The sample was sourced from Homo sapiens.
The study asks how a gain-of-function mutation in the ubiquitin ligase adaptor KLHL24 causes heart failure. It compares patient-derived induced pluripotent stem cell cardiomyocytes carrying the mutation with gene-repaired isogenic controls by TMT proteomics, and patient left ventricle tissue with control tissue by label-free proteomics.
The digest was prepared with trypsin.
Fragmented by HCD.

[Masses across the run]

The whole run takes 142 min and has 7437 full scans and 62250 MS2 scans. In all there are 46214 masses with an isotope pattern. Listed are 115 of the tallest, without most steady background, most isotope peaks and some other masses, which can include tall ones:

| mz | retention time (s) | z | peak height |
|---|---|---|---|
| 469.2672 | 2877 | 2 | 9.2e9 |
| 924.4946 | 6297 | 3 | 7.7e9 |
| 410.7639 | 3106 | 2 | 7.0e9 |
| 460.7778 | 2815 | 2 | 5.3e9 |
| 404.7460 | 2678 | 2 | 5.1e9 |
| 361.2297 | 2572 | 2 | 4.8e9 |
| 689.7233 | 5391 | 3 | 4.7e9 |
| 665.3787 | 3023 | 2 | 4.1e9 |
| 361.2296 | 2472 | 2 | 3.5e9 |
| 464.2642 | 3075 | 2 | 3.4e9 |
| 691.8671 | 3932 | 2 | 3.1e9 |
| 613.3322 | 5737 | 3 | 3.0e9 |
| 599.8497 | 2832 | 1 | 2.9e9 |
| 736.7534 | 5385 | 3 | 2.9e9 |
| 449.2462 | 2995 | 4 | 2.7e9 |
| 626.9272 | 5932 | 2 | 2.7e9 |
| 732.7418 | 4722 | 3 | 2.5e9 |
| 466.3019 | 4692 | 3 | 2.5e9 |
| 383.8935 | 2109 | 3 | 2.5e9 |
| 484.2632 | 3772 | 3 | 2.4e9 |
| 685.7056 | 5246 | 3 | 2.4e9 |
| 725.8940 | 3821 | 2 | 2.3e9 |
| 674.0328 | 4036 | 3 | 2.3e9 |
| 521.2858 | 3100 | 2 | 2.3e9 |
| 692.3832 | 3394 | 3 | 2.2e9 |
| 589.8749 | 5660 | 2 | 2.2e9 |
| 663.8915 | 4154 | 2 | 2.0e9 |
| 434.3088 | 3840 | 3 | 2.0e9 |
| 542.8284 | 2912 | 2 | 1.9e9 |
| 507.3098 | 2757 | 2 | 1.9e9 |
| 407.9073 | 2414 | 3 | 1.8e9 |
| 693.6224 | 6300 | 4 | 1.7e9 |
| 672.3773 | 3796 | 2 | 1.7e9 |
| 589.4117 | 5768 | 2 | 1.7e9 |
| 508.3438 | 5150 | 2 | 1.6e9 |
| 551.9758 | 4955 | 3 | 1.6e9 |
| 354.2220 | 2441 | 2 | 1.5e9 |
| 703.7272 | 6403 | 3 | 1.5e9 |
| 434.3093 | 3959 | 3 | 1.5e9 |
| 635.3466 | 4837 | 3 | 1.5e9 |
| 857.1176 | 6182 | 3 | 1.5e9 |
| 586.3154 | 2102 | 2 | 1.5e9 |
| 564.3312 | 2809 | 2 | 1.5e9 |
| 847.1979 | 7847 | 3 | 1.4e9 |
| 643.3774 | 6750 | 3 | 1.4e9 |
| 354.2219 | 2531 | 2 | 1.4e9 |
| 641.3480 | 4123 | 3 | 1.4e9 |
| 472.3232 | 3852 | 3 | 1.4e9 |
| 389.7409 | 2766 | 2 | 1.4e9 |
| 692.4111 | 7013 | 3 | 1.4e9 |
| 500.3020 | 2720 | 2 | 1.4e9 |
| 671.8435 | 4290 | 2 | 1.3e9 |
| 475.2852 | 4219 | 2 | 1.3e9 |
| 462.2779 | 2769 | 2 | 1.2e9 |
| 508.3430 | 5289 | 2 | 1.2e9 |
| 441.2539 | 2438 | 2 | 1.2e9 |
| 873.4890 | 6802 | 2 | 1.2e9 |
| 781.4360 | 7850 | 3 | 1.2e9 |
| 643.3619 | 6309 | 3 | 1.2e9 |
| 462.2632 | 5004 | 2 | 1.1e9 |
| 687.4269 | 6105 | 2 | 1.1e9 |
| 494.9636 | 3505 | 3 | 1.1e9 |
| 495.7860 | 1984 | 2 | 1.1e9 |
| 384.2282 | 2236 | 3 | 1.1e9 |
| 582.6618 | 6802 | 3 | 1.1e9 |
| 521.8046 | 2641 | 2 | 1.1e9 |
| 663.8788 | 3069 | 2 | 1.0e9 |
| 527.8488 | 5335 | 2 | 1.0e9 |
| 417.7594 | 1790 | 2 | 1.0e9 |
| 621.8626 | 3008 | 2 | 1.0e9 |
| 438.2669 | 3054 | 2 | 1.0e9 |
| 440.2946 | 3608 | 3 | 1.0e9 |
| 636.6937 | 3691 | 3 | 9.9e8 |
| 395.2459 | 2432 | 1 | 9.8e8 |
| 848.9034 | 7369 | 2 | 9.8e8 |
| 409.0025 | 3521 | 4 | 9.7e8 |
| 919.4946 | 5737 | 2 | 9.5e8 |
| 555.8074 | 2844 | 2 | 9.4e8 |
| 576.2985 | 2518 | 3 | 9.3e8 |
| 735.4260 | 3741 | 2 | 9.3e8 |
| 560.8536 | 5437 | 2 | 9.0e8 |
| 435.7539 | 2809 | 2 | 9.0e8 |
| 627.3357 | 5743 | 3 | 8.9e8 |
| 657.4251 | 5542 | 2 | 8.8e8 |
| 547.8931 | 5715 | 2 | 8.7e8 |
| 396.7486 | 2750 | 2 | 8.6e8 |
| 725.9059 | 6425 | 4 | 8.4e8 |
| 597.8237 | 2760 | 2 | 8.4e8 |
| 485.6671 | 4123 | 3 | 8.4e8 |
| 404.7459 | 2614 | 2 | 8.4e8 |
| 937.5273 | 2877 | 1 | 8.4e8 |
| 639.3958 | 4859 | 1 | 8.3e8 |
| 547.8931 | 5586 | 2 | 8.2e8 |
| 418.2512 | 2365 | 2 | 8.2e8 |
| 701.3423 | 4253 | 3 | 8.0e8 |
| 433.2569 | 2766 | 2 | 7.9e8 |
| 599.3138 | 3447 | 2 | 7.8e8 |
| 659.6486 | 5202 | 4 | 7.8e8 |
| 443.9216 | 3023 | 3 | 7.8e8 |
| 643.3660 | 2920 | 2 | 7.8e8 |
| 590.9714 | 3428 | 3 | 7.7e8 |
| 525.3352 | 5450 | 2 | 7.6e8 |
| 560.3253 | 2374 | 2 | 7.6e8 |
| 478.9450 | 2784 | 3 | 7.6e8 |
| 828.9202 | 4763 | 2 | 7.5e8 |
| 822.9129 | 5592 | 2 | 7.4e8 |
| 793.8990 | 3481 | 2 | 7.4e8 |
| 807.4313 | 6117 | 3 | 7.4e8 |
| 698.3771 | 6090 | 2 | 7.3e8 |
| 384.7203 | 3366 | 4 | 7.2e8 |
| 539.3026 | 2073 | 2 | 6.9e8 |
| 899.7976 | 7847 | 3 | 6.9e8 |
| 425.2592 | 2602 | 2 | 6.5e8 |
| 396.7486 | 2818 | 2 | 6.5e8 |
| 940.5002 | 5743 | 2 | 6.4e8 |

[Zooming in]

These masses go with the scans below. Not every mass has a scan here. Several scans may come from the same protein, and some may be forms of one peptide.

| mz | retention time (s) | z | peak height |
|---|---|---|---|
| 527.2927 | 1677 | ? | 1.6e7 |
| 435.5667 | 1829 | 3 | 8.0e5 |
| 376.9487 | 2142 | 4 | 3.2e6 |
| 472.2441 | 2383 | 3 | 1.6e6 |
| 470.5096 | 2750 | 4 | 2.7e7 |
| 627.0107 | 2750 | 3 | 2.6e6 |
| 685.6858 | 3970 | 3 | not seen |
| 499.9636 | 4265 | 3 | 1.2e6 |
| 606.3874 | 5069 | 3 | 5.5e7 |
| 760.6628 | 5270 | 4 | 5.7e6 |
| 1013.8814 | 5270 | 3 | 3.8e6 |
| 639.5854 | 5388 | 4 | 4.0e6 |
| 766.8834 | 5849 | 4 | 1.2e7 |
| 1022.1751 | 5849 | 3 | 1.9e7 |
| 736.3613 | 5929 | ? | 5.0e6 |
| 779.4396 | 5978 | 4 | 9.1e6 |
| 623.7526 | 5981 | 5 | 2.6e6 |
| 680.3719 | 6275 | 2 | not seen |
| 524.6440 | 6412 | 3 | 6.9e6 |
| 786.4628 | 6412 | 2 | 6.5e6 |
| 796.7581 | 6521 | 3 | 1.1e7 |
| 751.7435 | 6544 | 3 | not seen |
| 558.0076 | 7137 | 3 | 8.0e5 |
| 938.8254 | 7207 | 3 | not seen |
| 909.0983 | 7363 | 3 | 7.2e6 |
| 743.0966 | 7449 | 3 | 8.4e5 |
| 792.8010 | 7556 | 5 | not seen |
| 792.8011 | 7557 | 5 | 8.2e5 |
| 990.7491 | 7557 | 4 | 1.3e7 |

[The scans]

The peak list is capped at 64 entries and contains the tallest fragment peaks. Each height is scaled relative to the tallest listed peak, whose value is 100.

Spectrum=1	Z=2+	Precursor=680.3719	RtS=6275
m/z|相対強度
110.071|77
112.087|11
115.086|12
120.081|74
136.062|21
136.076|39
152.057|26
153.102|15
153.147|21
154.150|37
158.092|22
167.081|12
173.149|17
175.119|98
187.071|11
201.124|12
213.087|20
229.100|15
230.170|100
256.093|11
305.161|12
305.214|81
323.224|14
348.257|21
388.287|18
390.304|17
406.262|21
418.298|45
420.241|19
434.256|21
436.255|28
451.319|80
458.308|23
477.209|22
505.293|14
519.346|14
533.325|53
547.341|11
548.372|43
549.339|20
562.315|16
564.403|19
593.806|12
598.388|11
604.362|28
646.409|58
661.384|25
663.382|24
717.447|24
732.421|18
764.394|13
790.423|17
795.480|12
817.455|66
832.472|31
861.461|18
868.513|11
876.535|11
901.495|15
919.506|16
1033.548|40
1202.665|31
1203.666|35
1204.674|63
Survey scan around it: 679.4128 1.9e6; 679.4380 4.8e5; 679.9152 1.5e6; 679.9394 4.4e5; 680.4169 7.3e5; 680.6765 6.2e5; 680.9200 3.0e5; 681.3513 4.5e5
Putative IDs: unassigned

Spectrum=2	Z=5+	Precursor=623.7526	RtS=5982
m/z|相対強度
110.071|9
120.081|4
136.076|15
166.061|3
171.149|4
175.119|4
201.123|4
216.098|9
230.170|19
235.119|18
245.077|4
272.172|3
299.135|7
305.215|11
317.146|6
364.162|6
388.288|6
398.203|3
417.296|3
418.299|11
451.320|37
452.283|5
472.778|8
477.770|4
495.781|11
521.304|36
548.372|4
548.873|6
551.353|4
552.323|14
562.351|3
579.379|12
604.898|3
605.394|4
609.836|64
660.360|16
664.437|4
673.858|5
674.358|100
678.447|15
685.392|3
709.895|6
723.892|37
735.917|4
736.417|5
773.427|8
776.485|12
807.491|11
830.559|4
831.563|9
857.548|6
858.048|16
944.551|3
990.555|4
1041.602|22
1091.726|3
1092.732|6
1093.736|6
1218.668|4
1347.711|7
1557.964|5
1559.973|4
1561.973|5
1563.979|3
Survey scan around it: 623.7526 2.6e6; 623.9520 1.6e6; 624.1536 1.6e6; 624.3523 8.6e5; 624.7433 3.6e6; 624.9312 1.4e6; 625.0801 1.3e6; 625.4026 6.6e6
Putative IDs:
1. (tmtpro)-RIEESAIDEVVVTNTIPHEVQK(tmtpro) 0.98
Matched peaks: immonium H at 110.07, int VT at 201.12, int TN at 216.10, int PH at 235.12, int DE at 245.08, int TNT-H2O at 299.14, tag ion at 305.22, int TNT at 317.15, int PHE at 364.16, y1 at 451.32, y5^2 at 472.78, b6^2 at 495.78, y6^2 at 521.30, b7^2 at 552.32, y2-NH3 at 562.35, y2 at 579.38, b8^2 at 609.84, b9^2 at 674.36, y3 at 678.45, y9^2 at 685.39, b10^2 at 723.89, y10^2 at 735.92, y10^2 iso1 at 736.42, b11^2 at 773.43, y4 at 807.49, y5 at 944.55, b6 at 990.56, y6 at 1041.60, b8 at 1218.67, b9 at 1347.71

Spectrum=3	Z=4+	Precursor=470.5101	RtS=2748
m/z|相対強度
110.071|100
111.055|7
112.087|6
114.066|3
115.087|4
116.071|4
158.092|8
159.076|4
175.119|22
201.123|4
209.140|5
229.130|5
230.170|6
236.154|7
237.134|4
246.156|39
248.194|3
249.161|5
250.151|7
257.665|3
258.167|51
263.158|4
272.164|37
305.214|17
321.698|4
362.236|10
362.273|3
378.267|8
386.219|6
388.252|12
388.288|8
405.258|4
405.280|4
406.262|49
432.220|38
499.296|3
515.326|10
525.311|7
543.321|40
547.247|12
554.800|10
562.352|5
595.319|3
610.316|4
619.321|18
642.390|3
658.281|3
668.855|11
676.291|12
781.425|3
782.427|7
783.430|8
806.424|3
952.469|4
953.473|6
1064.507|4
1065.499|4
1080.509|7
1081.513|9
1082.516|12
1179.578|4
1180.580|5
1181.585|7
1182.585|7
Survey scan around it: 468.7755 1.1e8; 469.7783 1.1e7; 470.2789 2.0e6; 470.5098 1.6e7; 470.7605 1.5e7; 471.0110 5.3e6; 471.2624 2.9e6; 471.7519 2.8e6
Putative IDs:
1. (tmtpro)-THVEK(tmtpro)EDGEAR 0.99
Matched peaks: immonium H at 110.07, immonium R-NH3 at 112.09, y1-NH3 at 158.09, y1 at 175.12, int HV-CO at 209.14, y2-NH3 at 229.13, int HV at 237.13, y2 at 246.16, b2-H2O^2 at 263.16, b2^2 at 272.16, tag ion at 305.21, b3^2 at 321.70, a1 at 378.27, b4^2 at 386.22, b1 at 406.26, y4 at 432.22, a2 at 515.33, b2-H2O at 525.31, b2 at 543.32, y5 at 547.25, y7^2 at 554.80, int EK(tmtpro) at 562.35, y8-H2O^2 at 610.32, y8^2 at 619.32, b3 at 642.39, y6-H2O at 658.28, y9^2 at 668.86, y6 at 676.29, int EK(tmtpro)ED at 806.42

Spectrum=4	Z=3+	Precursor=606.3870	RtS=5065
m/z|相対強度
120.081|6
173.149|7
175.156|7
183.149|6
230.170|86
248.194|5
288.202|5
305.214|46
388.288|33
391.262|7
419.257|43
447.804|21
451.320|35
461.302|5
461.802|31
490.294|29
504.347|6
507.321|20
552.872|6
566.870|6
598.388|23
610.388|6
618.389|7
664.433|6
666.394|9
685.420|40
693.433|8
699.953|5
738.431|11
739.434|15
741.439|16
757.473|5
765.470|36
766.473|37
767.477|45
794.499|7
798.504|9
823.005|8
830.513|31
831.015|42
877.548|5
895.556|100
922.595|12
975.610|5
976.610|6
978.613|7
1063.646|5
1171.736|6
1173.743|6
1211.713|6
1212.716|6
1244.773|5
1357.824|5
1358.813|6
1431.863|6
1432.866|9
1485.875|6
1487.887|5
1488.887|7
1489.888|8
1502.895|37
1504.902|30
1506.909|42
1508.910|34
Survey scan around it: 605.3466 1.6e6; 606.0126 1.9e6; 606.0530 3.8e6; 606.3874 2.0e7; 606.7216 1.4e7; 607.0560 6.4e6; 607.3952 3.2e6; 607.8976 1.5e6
Putative IDs:
1. (tmtpro)-NAK(tmtpro)PLSFK(tmtpro) 0.99
Matched peaks: immonium F at 120.08, tag ion at 305.21, a1 at 391.26, b1 at 419.26, y1 at 451.32, b3^2 at 461.80, b2 at 490.29, b5^2 at 566.87, y2 at 598.39, b6^2 at 610.39, y6^2 at 664.43, y3 at 685.42, y7^2 at 699.95, y4 at 798.50, y5-H2O at 877.55, y5 at 895.56, b3 at 922.60

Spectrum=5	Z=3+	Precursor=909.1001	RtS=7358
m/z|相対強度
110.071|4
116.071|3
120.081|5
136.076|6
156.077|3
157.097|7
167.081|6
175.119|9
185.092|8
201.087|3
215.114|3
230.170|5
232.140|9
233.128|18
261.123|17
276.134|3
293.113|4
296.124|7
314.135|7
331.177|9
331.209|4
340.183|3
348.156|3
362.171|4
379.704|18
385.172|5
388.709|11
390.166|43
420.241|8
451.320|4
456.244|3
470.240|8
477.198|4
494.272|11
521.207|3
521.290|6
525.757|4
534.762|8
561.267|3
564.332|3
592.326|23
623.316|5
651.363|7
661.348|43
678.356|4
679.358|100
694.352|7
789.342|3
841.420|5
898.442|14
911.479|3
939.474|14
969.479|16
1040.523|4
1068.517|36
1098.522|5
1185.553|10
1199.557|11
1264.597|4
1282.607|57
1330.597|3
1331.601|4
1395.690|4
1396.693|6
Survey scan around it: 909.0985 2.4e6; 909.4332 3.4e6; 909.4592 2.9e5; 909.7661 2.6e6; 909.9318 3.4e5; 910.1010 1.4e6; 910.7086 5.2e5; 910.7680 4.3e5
Putative IDs:
1. (tmtpro)-DTASPYEMMLPSEAGFAEYVGR 0.99
Matched peaks: immonium F at 120.08, immonium Y at 136.08, int VG at 157.10, int SP-H2O at 167.08, y1 at 175.12, int SP at 185.09, int EA at 201.09, y2-NH3 at 215.11, y2 at 232.14, int PY-CO at 233.13, int PY at 261.12, int AGF at 276.13, int YE at 293.11, int PSE-H2O at 296.12, int PSE at 314.14, y3 at 331.21, int SPY at 348.16, int PSEA at 385.17, int PYE at 390.17, b1 at 420.24, int SPYE at 477.20, y4 at 494.27, int PYEM at 521.21, b2 at 521.29, a3 at 564.33, b3 at 592.33, y5 at 623.32, a4 at 651.36, b4-H2O at 661.35, b4 at 679.36, y6 at 694.35, y7 at 841.42, y8 at 898.44, a6 at 911.48, b6 at 939.47, y9 at 969.48, a7 at 1040.52, b7 at 1068.52, y10 at 1098.52, y11 at 1185.55, b8 at 1199.56, y12-H2O at 1264.60, y12 at 1282.61, b9 at 1330.60, b9 iso1 at 1331.60, y13 at 1395.69, y13 iso1 at 1396.69

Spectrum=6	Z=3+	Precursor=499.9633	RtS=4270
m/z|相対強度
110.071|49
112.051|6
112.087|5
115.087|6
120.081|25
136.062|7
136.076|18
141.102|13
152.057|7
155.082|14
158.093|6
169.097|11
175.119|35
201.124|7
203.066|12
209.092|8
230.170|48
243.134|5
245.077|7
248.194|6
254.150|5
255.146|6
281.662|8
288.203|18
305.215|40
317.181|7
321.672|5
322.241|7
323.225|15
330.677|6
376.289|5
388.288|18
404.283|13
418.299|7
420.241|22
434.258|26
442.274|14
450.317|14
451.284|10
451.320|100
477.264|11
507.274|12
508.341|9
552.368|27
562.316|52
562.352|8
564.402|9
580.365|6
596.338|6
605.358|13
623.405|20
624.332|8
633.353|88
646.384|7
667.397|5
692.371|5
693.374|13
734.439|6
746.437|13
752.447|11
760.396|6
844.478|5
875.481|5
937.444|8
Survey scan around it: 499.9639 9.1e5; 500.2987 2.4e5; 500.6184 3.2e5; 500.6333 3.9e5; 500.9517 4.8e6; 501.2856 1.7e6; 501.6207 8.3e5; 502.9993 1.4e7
Putative IDs:
1. (tmtpro)-EQALEATK(tmtpro) 0.99
Matched peaks: tag ion at 305.22, b1 at 434.26, y1 at 451.32, y2 at 552.37, b2 at 562.32, a3 at 605.36, y3 at 623.41, b3 at 633.35, y4-H2O at 734.44, b4 at 746.44, y4 at 752.45, b5 at 875.48

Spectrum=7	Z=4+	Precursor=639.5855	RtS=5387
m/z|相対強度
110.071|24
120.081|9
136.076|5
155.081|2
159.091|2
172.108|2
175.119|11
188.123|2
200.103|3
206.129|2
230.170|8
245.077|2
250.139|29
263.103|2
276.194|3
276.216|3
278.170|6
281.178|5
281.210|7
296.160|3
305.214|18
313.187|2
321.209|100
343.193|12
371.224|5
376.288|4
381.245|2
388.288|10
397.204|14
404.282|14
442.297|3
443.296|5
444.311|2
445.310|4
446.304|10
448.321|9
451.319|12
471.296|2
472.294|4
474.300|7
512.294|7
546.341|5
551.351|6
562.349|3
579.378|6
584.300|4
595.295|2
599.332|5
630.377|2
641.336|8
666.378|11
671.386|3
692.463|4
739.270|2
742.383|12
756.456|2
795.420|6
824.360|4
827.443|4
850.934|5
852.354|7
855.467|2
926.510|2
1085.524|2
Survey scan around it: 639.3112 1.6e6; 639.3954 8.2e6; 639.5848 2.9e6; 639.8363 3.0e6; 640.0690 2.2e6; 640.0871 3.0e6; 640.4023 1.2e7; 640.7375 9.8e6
Putative IDs:
1. (tmtpro)-VFDENK(tmtpro)EDDLTELSHR 0.99
Matched peaks: immonium H at 110.07, immonium F at 120.08, y1 at 175.12, tag ion at 305.21, a1 at 376.29, b1 at 404.28, y4 at 512.29, b2 at 551.35, y5 at 641.34, b3 at 666.38, b6^2 at 671.39, y6 at 742.38, b4 at 795.42, b9^2 at 850.93, y7 at 855.47, y9 at 1085.52

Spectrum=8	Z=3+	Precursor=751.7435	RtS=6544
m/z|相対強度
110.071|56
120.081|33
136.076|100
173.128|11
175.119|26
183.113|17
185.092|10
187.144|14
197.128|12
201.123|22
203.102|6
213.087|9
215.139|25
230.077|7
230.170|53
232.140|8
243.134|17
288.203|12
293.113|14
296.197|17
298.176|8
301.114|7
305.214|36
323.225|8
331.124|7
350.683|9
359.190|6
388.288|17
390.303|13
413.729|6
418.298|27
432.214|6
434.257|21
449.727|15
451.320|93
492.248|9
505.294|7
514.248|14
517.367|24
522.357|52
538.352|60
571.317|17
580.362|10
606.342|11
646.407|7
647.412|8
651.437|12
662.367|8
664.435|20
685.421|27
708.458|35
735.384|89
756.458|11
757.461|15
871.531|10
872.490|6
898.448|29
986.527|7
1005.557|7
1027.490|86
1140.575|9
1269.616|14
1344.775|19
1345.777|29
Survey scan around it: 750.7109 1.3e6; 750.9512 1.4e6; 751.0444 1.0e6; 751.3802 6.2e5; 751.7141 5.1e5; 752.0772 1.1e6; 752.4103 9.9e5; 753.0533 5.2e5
Putative IDs:
1. (tmtpro)-EATEYEIELYGISK(tmtpro) 0.99
Matched peaks: immonium Y at 136.08, int IS-CO at 173.13, int IS-H2O at 183.11, int IS at 201.12, int EI-CO at 215.14, int EI at 243.13, int EY at 293.11, tag ion at 305.21, b1 at 434.26, y1 at 451.32, b2 at 505.29, y2 at 538.35, b3 at 606.34, y3 at 651.44, y4 at 708.46, b4 at 735.38, b5 at 898.45, b6 at 1027.49, b7 at 1140.58, b8 at 1269.62

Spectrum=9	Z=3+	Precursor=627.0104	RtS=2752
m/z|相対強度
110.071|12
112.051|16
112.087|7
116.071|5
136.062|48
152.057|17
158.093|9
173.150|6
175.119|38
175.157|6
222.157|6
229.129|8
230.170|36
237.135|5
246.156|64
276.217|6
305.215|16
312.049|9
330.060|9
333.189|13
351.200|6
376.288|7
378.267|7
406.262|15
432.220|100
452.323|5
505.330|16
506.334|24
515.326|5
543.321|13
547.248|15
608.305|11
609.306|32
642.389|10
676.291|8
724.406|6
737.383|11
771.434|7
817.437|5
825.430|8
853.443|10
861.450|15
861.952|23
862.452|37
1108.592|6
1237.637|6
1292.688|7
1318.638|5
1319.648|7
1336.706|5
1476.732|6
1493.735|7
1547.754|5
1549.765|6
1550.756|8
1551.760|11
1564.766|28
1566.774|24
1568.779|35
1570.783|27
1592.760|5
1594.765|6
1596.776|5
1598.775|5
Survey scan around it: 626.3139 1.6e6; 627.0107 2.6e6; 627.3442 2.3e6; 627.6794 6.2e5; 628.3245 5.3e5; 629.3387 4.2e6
The same neutral mass as scan 3, in a different charge state and at about the same time. The peaks in common include scan 3's b1, b2, b3, y1, y2, y4, y5 and y6.
Putative IDs:
1. (tmtpro)-THVEK(tmtpro)EDGEAR 0.99
Matched peaks: immonium H at 110.07, immonium R-NH3 at 112.09, y1-NH3 at 158.09, y1 at 175.12, y2-NH3 at 229.13, y2 at 246.16, tag ion at 305.22, a1 at 378.27, b1 at 406.26, y4 at 432.22, a2 at 515.33, b2 at 543.32, y5 at 547.25, b3 at 642.39, y6 at 676.29, b7^2 at 724.41, y10^2 at 737.38, b4 at 771.43, b9^2 at 817.44, y7 at 1108.59, y8 at 1237.64, y9 at 1336.71

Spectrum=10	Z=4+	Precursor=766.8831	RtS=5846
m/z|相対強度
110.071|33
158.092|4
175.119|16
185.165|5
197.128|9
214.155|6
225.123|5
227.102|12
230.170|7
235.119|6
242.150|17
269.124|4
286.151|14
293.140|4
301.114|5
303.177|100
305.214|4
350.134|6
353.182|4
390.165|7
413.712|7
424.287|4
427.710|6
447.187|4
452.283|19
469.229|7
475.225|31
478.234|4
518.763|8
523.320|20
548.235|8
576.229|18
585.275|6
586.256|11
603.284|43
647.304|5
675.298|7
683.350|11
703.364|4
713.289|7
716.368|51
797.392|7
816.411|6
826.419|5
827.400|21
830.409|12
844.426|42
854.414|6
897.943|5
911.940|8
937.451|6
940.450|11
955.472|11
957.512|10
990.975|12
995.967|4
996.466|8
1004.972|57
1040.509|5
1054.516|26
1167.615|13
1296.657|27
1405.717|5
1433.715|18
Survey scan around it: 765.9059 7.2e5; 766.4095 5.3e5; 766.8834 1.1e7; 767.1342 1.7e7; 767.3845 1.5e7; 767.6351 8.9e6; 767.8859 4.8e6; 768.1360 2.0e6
Putative IDs:
1. (tmtpro)-FAC(cam)NGTVIEHPEYGEVIQLQGDQR 0.99
Matched peaks: immonium H at 110.07, y1-NH3 at 158.09, y1 at 175.12, int IQ-CO at 214.16, int PE at 227.10, int HP at 235.12, int IQ at 242.15, y2-NH3 at 286.15, y5-H2O^2 at 293.14, int QGD at 301.11, y2 at 303.18, tag ion at 305.21, int EYG at 350.13, int PEY at 390.17, y7-H2O^2 at 413.71, a1 at 424.29, int PEYG at 447.19, b1 at 452.28, y4 at 475.23, b2 at 523.32, int PEYGE at 576.23, y5-H2O at 585.28, y5-NH3 at 586.26, y5 at 603.28, int PEYGEV at 675.30, b3 at 683.35, y6 at 716.37, b4 at 797.39, y14^2 at 816.41, y7-H2O at 826.42, y7-NH3 at 827.40, b12^2 at 830.41, y7 at 844.43, b5 at 854.41, b13^2 at 911.94, b6-H2O at 937.45, b14^2 at 940.45, y8 at 957.51, b15-H2O^2 at 995.97, b15-NH3^2 at 996.47, b15^2 at 1004.97, b8 at 1167.62, b9 at 1296.66, y12 at 1405.72, b10 at 1433.72

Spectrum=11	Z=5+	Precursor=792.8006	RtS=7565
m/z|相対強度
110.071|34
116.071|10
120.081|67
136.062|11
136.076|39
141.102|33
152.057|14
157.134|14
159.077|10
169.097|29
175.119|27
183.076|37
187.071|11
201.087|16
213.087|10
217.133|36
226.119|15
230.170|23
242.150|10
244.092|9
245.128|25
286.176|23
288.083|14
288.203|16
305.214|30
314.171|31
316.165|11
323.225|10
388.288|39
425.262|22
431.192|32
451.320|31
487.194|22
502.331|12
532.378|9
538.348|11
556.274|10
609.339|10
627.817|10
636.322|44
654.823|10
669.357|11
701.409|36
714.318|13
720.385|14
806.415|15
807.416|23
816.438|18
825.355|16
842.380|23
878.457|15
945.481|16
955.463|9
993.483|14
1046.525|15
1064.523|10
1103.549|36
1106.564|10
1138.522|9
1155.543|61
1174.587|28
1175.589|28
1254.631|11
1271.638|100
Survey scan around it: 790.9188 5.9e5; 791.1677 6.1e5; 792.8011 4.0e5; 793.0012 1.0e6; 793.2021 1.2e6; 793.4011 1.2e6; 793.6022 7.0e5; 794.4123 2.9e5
Putative IDs:
1. (ac)-SAIQNLHSFDPFADASK(tmtpro)GDDLLPAGTEDYIHIR 0.99
Matched peaks: immonium H at 110.07, immonium F at 120.08, immonium Y at 136.08, int PA-CO at 141.10, int AS at 159.08, int PA at 169.10, y1 at 175.12, b2-H2O at 183.08, int AD at 187.07, b2 at 201.09, int DP at 213.09, int PF-CO at 217.13, int PAG at 226.12, int IQ at 242.15, int PF at 245.13, a3 at 286.18, int GDD at 288.08, y2 at 288.20, tag ion at 305.21, b3 at 314.17, int PFA at 316.17, y3 at 425.26, int DPFA at 431.19, int HSFD at 487.19, y4 at 538.35, b5 at 556.27, y11^2 at 636.32, b6 at 669.36, y5 at 701.41, int K(tmtpro)GDD at 720.39, b7 at 806.42, y6 at 816.44, y7 at 945.48, y8 at 1046.53, y9 at 1103.55, b10-NH3 at 1138.52, b10 at 1155.54, y10 at 1174.59, y10 iso1 at 1175.59, y11 at 1271.64

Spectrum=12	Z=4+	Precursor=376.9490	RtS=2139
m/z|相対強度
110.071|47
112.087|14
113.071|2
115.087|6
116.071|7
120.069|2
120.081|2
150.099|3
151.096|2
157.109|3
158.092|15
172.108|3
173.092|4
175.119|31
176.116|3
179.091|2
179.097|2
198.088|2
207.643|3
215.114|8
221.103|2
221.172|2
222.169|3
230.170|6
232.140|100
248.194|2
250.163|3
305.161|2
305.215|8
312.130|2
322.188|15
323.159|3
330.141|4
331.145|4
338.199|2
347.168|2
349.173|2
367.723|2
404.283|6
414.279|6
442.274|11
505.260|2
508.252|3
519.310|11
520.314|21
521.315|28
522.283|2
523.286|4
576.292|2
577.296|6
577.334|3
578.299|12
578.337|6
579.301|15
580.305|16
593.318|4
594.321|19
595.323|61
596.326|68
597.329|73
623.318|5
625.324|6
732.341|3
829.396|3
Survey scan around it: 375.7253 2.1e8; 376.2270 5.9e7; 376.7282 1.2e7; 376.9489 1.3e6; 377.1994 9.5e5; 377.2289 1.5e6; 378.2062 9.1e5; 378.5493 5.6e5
Putative IDs:
1. (tmtpro)-HHPPSHADFR 0.99
Matched peaks: immonium H at 110.07, immonium R-NH3 at 112.09, immonium F at 120.08, y1-H2O at 157.11, y1-NH3 at 158.09, y1 at 175.12, y2-NH3 at 305.16, tag ion at 305.22, y2 at 322.19, y5^2 at 323.16, a1 at 414.28, b1 at 442.27, y4 at 508.25, y6 at 732.34, y7 at 829.40

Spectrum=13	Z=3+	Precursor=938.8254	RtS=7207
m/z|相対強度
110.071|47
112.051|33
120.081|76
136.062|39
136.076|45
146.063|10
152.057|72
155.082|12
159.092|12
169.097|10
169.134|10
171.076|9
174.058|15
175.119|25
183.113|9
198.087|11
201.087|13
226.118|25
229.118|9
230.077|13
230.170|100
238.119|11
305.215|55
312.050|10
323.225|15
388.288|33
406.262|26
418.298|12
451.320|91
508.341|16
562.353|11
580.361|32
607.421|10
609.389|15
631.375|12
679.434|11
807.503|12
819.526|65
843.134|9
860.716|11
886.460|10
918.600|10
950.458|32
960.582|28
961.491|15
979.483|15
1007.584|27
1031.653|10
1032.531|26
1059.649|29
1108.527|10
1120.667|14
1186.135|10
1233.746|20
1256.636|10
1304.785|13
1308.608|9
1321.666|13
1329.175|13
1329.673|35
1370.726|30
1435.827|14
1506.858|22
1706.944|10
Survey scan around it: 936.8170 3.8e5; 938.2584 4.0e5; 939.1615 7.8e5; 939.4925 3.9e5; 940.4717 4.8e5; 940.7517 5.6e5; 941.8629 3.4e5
Putative IDs:
1. (ac)-MDNSGK(tmtpro)EAEAMALLAEAERK(tmtpro) 0.99
Matched peaks: a1 at 146.06, b1 at 174.06, tag ion at 305.22, y1 at 451.32, y2 at 607.42, y4 at 807.50, b6 at 979.48, y6 at 1007.58, b7 at 1108.53, y7 at 1120.67, y8 at 1233.75, y9 at 1304.79, b9 at 1308.61, y10 at 1435.83, y11 at 1506.86, y13 at 1706.94

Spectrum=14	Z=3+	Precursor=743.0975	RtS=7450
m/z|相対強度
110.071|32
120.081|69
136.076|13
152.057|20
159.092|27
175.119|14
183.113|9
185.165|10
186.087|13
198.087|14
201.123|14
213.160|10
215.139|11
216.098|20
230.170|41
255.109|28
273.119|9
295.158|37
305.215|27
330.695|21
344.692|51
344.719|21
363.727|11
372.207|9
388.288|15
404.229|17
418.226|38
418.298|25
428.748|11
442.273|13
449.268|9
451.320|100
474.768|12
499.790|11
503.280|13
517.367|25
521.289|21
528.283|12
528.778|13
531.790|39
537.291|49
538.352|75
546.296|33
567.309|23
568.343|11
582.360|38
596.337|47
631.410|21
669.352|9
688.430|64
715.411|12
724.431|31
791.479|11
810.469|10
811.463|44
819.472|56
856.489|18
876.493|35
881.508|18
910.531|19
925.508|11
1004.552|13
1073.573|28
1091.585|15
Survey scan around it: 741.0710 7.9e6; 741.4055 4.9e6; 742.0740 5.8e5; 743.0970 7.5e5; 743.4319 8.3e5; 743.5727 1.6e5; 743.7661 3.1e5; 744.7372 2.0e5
Putative IDs:
1. (tmtpro)-LVNGMGQSLIVSWSK(tmtpro) 0.99
Matched peaks: immonium W at 159.09, int GQS-H2O at 255.11, int GQS at 273.12, tag ion at 305.22, b1 at 418.30, y1 at 451.32, b2 at 517.37, y2 at 538.35, b3 at 631.41, b4 at 688.43, y3 at 724.43, a5 at 791.48, y4 at 811.46, b5 at 819.47, b6 at 876.49, y5 at 910.53, b7 at 1004.55, b8-H2O at 1073.57, b8 at 1091.59

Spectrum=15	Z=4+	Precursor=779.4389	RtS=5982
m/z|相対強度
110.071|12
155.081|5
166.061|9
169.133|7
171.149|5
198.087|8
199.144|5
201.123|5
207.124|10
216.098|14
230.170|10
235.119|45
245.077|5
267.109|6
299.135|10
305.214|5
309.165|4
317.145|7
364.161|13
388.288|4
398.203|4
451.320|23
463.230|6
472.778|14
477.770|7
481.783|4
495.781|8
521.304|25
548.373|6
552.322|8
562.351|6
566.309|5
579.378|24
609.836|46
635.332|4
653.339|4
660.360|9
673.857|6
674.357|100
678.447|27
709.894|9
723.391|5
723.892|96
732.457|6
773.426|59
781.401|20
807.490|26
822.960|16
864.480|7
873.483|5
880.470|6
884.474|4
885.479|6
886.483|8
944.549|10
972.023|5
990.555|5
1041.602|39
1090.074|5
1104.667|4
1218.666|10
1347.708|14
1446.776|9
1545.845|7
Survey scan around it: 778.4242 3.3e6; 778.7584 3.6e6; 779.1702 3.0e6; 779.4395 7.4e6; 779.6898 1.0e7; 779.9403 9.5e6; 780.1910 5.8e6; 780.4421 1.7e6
Same neutral mass as scan 2, in a different charge state and at about the same time. The peaks in common include that scan's y1, y2, y3, y4, y5, y5^2, y6 and y6^2.
Putative IDs:
1. (tmtpro)-RIEESAIDEVVVTNTIPHEVQK(tmtpro) 0.99
Matched peaks: immonium H at 110.07, int VV-CO at 171.15, int TN-H2O at 198.09, int VV at 199.14, int VT at 201.12, int PH-CO at 207.12, int TN at 216.10, int PH at 235.12, int DE at 245.08, int HE at 267.11, int TNT-H2O at 299.14, tag ion at 305.21, int TNT at 317.15, int PHE at 364.16, y1 at 451.32, int PHEV at 463.23, y5^2 at 472.78, b6^2 at 495.78, y6^2 at 521.30, b7^2 at 552.32, y2-NH3 at 562.35, y2 at 579.38, b8^2 at 609.84, b9^2 at 674.36, y3 at 678.45, b10^2 at 723.89, b11^2 at 773.43, y4 at 807.49, b12^2 at 822.96, b13-H2O^2 at 864.48, b13^2 at 873.48, y21^3 at 885.48, y5 at 944.55, b15-H2O^2 at 972.02, b6 at 990.56, y6 at 1041.60, b8 at 1218.67, b9 at 1347.71, b10 at 1446.78, b11 at 1545.85

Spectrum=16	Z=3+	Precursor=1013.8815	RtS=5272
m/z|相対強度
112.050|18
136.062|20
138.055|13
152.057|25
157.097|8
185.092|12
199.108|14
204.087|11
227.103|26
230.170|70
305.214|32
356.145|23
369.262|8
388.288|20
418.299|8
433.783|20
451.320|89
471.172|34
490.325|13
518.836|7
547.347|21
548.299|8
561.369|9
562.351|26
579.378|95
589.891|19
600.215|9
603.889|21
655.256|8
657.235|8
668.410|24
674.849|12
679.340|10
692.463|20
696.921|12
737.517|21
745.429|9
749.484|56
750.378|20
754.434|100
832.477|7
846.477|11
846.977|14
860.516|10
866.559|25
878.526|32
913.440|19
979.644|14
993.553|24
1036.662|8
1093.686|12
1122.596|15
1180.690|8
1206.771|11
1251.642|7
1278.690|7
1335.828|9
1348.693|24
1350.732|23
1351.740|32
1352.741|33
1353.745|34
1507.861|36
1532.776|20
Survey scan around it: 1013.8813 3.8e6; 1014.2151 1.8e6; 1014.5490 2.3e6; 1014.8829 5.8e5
Putative IDs:
1. (tmtpro)-K(tmtpro)ELGGLEGDPSPEEDEGIQK(tmtpro) 0.99
Matched peaks: int PS-CO at 157.10, int PS at 185.09, int PE-CO at 199.11, int PE at 227.10, tag ion at 305.21, int PEE at 356.15, b1^2 at 369.26, b2^2 at 433.78, y1 at 451.32, int PEED at 471.17, b3^2 at 490.33, b4^2 at 518.84, b5^2 at 547.35, y2-H2O at 561.37, y2-NH3 at 562.35, y2 at 579.38, int PEEDE at 600.22, b6^2 at 603.89, int PSPEED at 655.26, int PEEDEG at 657.24, b7^2 at 668.41, y9^2 at 674.85, y3 at 692.46, b8^2 at 696.92, b1 at 737.52, b9-H2O^2 at 745.43, y4 at 749.48, b9^2 at 754.43, b11^2 at 846.48, b11^2 iso1 at 846.98, y5-H2O at 860.52, b2 at 866.56, y5 at 878.53, b3 at 979.64, y6 at 993.55, b4 at 1036.66, b5 at 1093.69, y7 at 1122.60, b6 at 1206.77, y8 at 1251.64, y9 at 1348.69, b9 at 1507.86, y11 at 1532.78

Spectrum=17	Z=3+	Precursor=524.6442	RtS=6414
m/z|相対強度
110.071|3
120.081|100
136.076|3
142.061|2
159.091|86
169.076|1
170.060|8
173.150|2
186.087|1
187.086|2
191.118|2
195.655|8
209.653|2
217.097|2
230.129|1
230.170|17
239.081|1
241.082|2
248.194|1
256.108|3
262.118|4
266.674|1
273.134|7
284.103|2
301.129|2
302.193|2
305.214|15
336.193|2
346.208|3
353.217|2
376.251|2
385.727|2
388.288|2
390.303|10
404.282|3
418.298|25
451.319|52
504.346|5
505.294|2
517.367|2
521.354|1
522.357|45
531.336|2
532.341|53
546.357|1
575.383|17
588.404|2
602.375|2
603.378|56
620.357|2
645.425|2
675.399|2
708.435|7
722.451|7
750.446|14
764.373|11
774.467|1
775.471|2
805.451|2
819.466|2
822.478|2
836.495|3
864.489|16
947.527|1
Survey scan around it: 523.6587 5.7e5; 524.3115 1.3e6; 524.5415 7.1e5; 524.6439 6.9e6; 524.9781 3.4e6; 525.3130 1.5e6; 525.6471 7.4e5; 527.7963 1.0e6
Putative IDs:
1. (tmtpro)-INAFNWAK(tmtpro) 0.99
Matched peaks: immonium F at 120.08, immonium W at 159.09, int NA at 186.09, int FN at 262.12, int NW-CO at 273.13, int NW at 301.13, tag ion at 305.21, y3-NH3^2 at 346.21, a1 at 390.30, b1 at 418.30, y1 at 451.32, a2 at 504.35, y2 at 522.36, b2 at 532.34, a3 at 575.38, b3 at 603.38, y3 at 708.44, a4 at 722.45, b4 at 750.45, y4-NH3 at 805.45, y4 at 822.48, a5 at 836.50, b5 at 864.49

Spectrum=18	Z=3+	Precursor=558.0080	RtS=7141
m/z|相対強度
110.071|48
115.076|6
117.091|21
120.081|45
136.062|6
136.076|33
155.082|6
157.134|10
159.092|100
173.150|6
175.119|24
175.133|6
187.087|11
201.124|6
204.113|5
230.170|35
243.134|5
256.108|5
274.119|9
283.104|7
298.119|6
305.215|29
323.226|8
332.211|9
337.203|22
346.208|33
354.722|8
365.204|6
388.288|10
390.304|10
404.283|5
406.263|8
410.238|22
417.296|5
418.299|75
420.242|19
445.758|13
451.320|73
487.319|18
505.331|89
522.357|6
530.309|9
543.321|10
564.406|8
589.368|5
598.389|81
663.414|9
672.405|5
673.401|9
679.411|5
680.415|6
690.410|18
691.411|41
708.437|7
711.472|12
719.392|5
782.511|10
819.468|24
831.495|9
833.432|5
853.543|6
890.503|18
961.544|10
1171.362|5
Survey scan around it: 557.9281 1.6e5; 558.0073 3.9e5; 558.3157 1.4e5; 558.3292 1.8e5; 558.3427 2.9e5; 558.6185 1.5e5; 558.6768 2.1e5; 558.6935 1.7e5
Putative IDs:
1. (tmtpro)-ISWQAAIFK(tmtpro) 0.99
Matched peaks: immonium F at 120.08, immonium W at 159.09, int SW-H2O at 256.11, int SW at 274.12, tag ion at 305.22, a1 at 390.30, b1 at 418.30, y1 at 451.32, b2-H2O at 487.32, b2 at 505.33, y2 at 598.39, a3 at 663.41, b3-H2O at 673.40, b3 at 691.41, y3 at 711.47, y4 at 782.51, b4 at 819.47, y5 at 853.54, b5 at 890.50, b6 at 961.54

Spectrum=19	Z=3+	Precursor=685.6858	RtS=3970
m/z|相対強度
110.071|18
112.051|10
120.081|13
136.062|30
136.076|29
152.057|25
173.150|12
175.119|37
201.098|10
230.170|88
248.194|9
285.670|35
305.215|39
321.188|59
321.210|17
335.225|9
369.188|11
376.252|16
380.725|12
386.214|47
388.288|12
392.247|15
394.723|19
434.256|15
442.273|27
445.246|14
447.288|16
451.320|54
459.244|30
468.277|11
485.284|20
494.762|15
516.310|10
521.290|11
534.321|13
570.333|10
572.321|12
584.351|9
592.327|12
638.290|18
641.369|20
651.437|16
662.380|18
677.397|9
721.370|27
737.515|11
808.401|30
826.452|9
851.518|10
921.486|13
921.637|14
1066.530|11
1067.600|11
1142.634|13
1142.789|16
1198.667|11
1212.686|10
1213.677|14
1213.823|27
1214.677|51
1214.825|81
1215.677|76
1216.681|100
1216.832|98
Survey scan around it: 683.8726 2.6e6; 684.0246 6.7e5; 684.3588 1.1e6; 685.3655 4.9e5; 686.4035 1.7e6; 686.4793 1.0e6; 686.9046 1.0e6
Putative IDs:
1. (tmtpro)-AASQSTTDYNQVVPNR 0.99
Matched peaks: immonium Y at 136.08, y1 at 175.12, tag ion at 305.22, y3-NH3 at 369.19, b1 at 376.25, y3 at 386.21, b2 at 447.29, y4 at 485.28, b3-H2O at 516.31, b3 at 534.32, y5 at 584.35, b4 at 662.38, y7 at 826.45, b8 at 1066.53

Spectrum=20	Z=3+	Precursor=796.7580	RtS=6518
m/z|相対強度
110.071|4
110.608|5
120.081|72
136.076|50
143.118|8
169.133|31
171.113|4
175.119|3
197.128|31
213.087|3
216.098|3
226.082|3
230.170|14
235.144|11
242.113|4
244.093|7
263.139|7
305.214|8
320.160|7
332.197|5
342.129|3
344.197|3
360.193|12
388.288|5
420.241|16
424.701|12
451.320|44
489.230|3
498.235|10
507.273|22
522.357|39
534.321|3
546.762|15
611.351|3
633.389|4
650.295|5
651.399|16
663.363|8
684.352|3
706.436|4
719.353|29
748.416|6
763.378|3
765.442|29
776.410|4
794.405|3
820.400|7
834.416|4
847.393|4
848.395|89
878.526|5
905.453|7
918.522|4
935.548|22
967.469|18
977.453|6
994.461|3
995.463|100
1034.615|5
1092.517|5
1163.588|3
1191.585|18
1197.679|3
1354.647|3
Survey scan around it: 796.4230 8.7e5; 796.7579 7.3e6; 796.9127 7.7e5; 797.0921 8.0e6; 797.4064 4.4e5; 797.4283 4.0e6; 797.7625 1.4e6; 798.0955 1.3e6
Putative IDs:
1. (tmtpro)-DSPDEFPVYVGINEAK(tmtpro) 0.99
Matched peaks: immonium F at 120.08, immonium Y at 136.08, int GI-CO at 143.12, int PV-CO at 169.13, int GI at 171.11, int PV at 197.13, int PD at 213.09, int NE-CO at 216.10, int NE-H2O at 226.08, int VY-CO at 235.14, int NE at 244.09, int VY at 263.14, tag ion at 305.21, int YVG at 320.16, int PDE at 342.13, int FPV at 344.20, int PVY at 360.19, b1 at 420.24, y1 at 451.32, b2 at 507.27, y2 at 522.36, y3-H2O at 633.39, y3 at 651.40, b4 at 719.35, y4-NH3 at 748.42, y4 at 765.44, a5 at 820.40, b5 at 848.40, y5 at 878.53, y6-NH3 at 918.52, y6 at 935.55, a6 at 967.47, b6-H2O at 977.45, b6 at 995.46, y7 at 1034.62, b7 at 1092.52, a8 at 1163.59, b8 at 1191.59, y8 at 1197.68, b9 at 1354.65
Probable second peptide in the scan: (tmtpro)-DDDIAALVVDNGSGMC(cam)K(tmtpro), 3+, precursor 796.74. Ions: y2 at 611.35, b3 at 650.30, b4 at 763.38, b5 at 834.42, b6 at 905.45

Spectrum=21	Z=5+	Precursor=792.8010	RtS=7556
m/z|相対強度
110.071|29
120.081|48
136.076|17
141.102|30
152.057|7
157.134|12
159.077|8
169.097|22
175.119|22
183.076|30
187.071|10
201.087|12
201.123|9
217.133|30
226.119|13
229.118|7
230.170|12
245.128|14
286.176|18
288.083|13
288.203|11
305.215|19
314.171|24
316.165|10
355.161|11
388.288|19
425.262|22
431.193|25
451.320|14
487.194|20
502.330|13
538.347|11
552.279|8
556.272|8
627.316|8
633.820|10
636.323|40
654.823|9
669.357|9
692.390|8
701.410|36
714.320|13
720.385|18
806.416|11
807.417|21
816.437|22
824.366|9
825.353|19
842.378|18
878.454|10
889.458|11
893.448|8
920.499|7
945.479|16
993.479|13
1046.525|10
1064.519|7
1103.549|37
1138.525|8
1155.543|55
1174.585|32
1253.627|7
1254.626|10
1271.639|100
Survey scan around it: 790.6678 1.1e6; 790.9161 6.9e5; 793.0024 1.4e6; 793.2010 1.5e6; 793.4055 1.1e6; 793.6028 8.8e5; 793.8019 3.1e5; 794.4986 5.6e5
Same precursor as scan 11 and at about the same time. Recurring here: scan 11's y5, y6, y7, y8, y9, y10, y11 and y11^2.
Putative IDs:
1. (ac)-SAIQNLHSFDPFADASK(tmtpro)GDDLLPAGTEDYIHIR 0.99
Matched peaks: immonium H at 110.07, immonium F at 120.08, immonium Y at 136.08, int PA-CO at 141.10, int AS at 159.08, int PA at 169.10, y1 at 175.12, b2-H2O at 183.08, int AD at 187.07, b2 at 201.09, int DL-CO at 201.12, int PF-CO at 217.13, int PAG at 226.12, int DL at 229.12, int PF at 245.13, a3 at 286.18, int GDD at 288.08, y2 at 288.20, tag ion at 305.22, b3 at 314.17, int PFA at 316.17, y3 at 425.26, int DPFA at 431.19, int HSFD at 487.19, y4 at 538.35, y9^2 at 552.28, b5 at 556.27, y11-H2O^2 at 627.32, y11^2 at 636.32, b6 at 669.36, int SK(tmtpro)GD at 692.39, y5 at 701.41, int K(tmtpro)GDD at 720.39, b7 at 806.42, y6 at 816.44, b8 at 893.45, y7 at 945.48, y8 at 1046.53, y9 at 1103.55, b10-NH3 at 1138.53, b10 at 1155.54, y10 at 1174.59, y11-H2O at 1253.63, y11-H2O iso1 at 1254.63, y11 at 1271.64

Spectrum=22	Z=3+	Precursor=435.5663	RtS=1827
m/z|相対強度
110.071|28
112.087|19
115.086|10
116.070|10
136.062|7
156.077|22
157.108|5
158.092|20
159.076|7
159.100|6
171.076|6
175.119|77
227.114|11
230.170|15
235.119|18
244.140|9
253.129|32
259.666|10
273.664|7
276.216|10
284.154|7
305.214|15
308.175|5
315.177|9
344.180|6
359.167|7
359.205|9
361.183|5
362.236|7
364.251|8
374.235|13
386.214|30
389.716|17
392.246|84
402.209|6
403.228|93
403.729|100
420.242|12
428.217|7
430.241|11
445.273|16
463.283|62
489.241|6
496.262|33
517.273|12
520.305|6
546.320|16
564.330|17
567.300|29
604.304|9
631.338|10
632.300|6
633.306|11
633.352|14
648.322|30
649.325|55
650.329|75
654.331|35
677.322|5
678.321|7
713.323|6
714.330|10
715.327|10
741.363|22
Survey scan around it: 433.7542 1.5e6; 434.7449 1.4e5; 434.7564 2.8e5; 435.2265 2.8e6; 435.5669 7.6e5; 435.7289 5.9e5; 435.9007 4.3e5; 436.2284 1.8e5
Putative IDs:
1. (tmtpro)-SATSSASRPH 0.99
Matched peaks: immonium H at 110.07, immonium R-NH3 at 112.09, y1 at 156.08, y2-H2O at 235.12, y2 at 253.13, y5^2 at 284.15, tag ion at 305.21, int ASR at 315.18, a1 at 364.25, b1 at 392.25, int SASR at 402.21, b2-H2O at 445.27, b2 at 463.28, y4 at 496.26, b3-H2O at 546.32, b3 at 564.33, y5 at 567.30, b4-H2O at 633.35, y6 at 654.33, y7 at 741.36

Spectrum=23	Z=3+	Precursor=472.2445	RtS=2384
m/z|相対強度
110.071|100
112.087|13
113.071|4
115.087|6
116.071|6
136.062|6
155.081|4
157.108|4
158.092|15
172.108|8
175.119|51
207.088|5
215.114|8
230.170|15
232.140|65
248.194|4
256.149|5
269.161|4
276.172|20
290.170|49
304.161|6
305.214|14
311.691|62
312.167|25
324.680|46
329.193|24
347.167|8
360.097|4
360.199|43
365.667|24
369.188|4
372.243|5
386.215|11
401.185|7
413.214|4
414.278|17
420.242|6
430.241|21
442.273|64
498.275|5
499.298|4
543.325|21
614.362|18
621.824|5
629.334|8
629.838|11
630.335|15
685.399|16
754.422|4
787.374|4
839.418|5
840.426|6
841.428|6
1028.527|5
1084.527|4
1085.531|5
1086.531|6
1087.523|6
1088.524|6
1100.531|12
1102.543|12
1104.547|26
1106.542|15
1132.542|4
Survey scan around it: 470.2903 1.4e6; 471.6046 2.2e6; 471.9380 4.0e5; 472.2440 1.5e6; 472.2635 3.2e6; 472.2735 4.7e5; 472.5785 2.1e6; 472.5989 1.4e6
Putative IDs:
1. (tmtpro)-HHC(triox)AAITPGR 0.90
Matched peaks: immonium H at 110.07, immonium R-NH3 at 112.09, int PG at 155.08, y1-H2O at 157.11, y1-NH3 at 158.09, y1 at 175.12, y2-NH3 at 215.11, y2 at 232.14, b2^2 at 290.17, tag ion at 305.21, y3-NH3 at 312.17, y3 at 329.19, int HC(triox)A at 360.10, b3^2 at 365.67, b4^2 at 401.19, y4-NH3 at 413.21, a1 at 414.28, y4 at 430.24, b1 at 442.27, y5 at 543.33, y6 at 614.36, y7 at 685.40, b7 at 1086.53

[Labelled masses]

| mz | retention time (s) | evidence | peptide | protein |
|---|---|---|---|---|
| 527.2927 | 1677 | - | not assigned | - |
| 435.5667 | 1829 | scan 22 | (tmtpro)-SATSSASRPH | FARP1 |
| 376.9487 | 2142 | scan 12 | (tmtpro)-HHPPSHADFR | FARP1 |
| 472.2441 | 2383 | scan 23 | (tmtpro)-HHC(triox)AAITPGR | GLG1 |
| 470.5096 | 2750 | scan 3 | (tmtpro)-THVEK(tmtpro)EDGEAR | SNW1 |
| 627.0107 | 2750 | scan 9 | (tmtpro)-THVEK(tmtpro)EDGEAR | SNW1 |
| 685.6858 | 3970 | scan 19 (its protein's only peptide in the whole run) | (tmtpro)-AASQSTTDYNQVVPNR | ARHGAP21 (rests on one peptide) |
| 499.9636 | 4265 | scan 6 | (tmtpro)-EQALEATK(tmtpro) | RTKN |
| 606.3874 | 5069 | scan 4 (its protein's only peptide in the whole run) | (tmtpro)-NAK(tmtpro)PLSFK(tmtpro) | FKBP3 (rests on one peptide) |
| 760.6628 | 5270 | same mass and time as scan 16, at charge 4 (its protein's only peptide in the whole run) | (tmtpro)-K(tmtpro)ELGGLEGDPSPEEDEGIQK(tmtpro) | CNPY3 (rests on one peptide) |
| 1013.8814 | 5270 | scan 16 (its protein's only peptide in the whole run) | (tmtpro)-K(tmtpro)ELGGLEGDPSPEEDEGIQK(tmtpro) | CNPY3 (rests on one peptide) |
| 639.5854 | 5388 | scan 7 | (tmtpro)-VFDENK(tmtpro)EDDLTELSHR | DIAPH2 |
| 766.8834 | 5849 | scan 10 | (tmtpro)-FAC(cam)NGTVIEHPEYGEVIQLQGDQR | EIF1 (or a close relative) |
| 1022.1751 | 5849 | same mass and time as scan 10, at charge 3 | (tmtpro)-FAC(cam)NGTVIEHPEYGEVIQLQGDQR | EIF1 (or a close relative) |
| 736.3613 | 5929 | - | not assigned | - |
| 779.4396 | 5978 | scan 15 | (tmtpro)-RIEESAIDEVVVTNTIPHEVQK(tmtpro) | PRPSAP2 |
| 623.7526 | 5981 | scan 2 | (tmtpro)-RIEESAIDEVVVTNTIPHEVQK(tmtpro) | PRPSAP2 |
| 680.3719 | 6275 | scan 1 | not assigned | - |
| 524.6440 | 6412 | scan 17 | (tmtpro)-INAFNWAK(tmtpro) | FARP1 |
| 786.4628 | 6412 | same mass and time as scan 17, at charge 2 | (tmtpro)-INAFNWAK(tmtpro) | FARP1 |
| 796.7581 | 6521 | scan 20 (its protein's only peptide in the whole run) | (tmtpro)-DSPDEFPVYVGINEAK(tmtpro) | HPF1 (rests on one peptide) |
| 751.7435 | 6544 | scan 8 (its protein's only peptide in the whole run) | (tmtpro)-EATEYEIELYGISK(tmtpro) | TNC (rests on one peptide) |
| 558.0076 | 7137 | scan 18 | (tmtpro)-ISWQAAIFK(tmtpro) | PI4KA (or a close relative) |
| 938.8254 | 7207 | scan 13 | (ac)-MDNSGK(tmtpro)EAEAMALLAEAERK(tmtpro) | NAPA |
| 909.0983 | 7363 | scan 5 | (tmtpro)-DTASPYEMMLPSEAGFAEYVGR | TST |
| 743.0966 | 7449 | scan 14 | (tmtpro)-LVNGMGQSLIVSWSK(tmtpro) | XPOT |
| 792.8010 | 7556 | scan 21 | (ac)-SAIQNLHSFDPFADASK(tmtpro)GDDLLPAGTEDYIHIR | EIF1 |
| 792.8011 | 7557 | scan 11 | (ac)-SAIQNLHSFDPFADASK(tmtpro)GDDLLPAGTEDYIHIR | EIF1 |
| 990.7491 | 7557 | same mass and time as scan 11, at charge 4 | (ac)-SAIQNLHSFDPFADASK(tmtpro)GDDLLPAGTEDYIHIR | EIF1 |

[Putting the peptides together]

- Scans 10, 11 and 21: 2 peptides of Eukaryotic translation initiation factor 1 (EIF1, P41567). These scans cover residues 2-34 and 67-90 of its 113 residues. 1 of the peptides could also come from a close relative.
- Scans 12, 17 and 22: 3 peptides of FERM, ARHGEF and pleckstrin domain-containing protein 1 (FARP1, Q9Y4F1). These scans cover residues 258-265, 702-711 and 1026-1035 of its 1045 residues.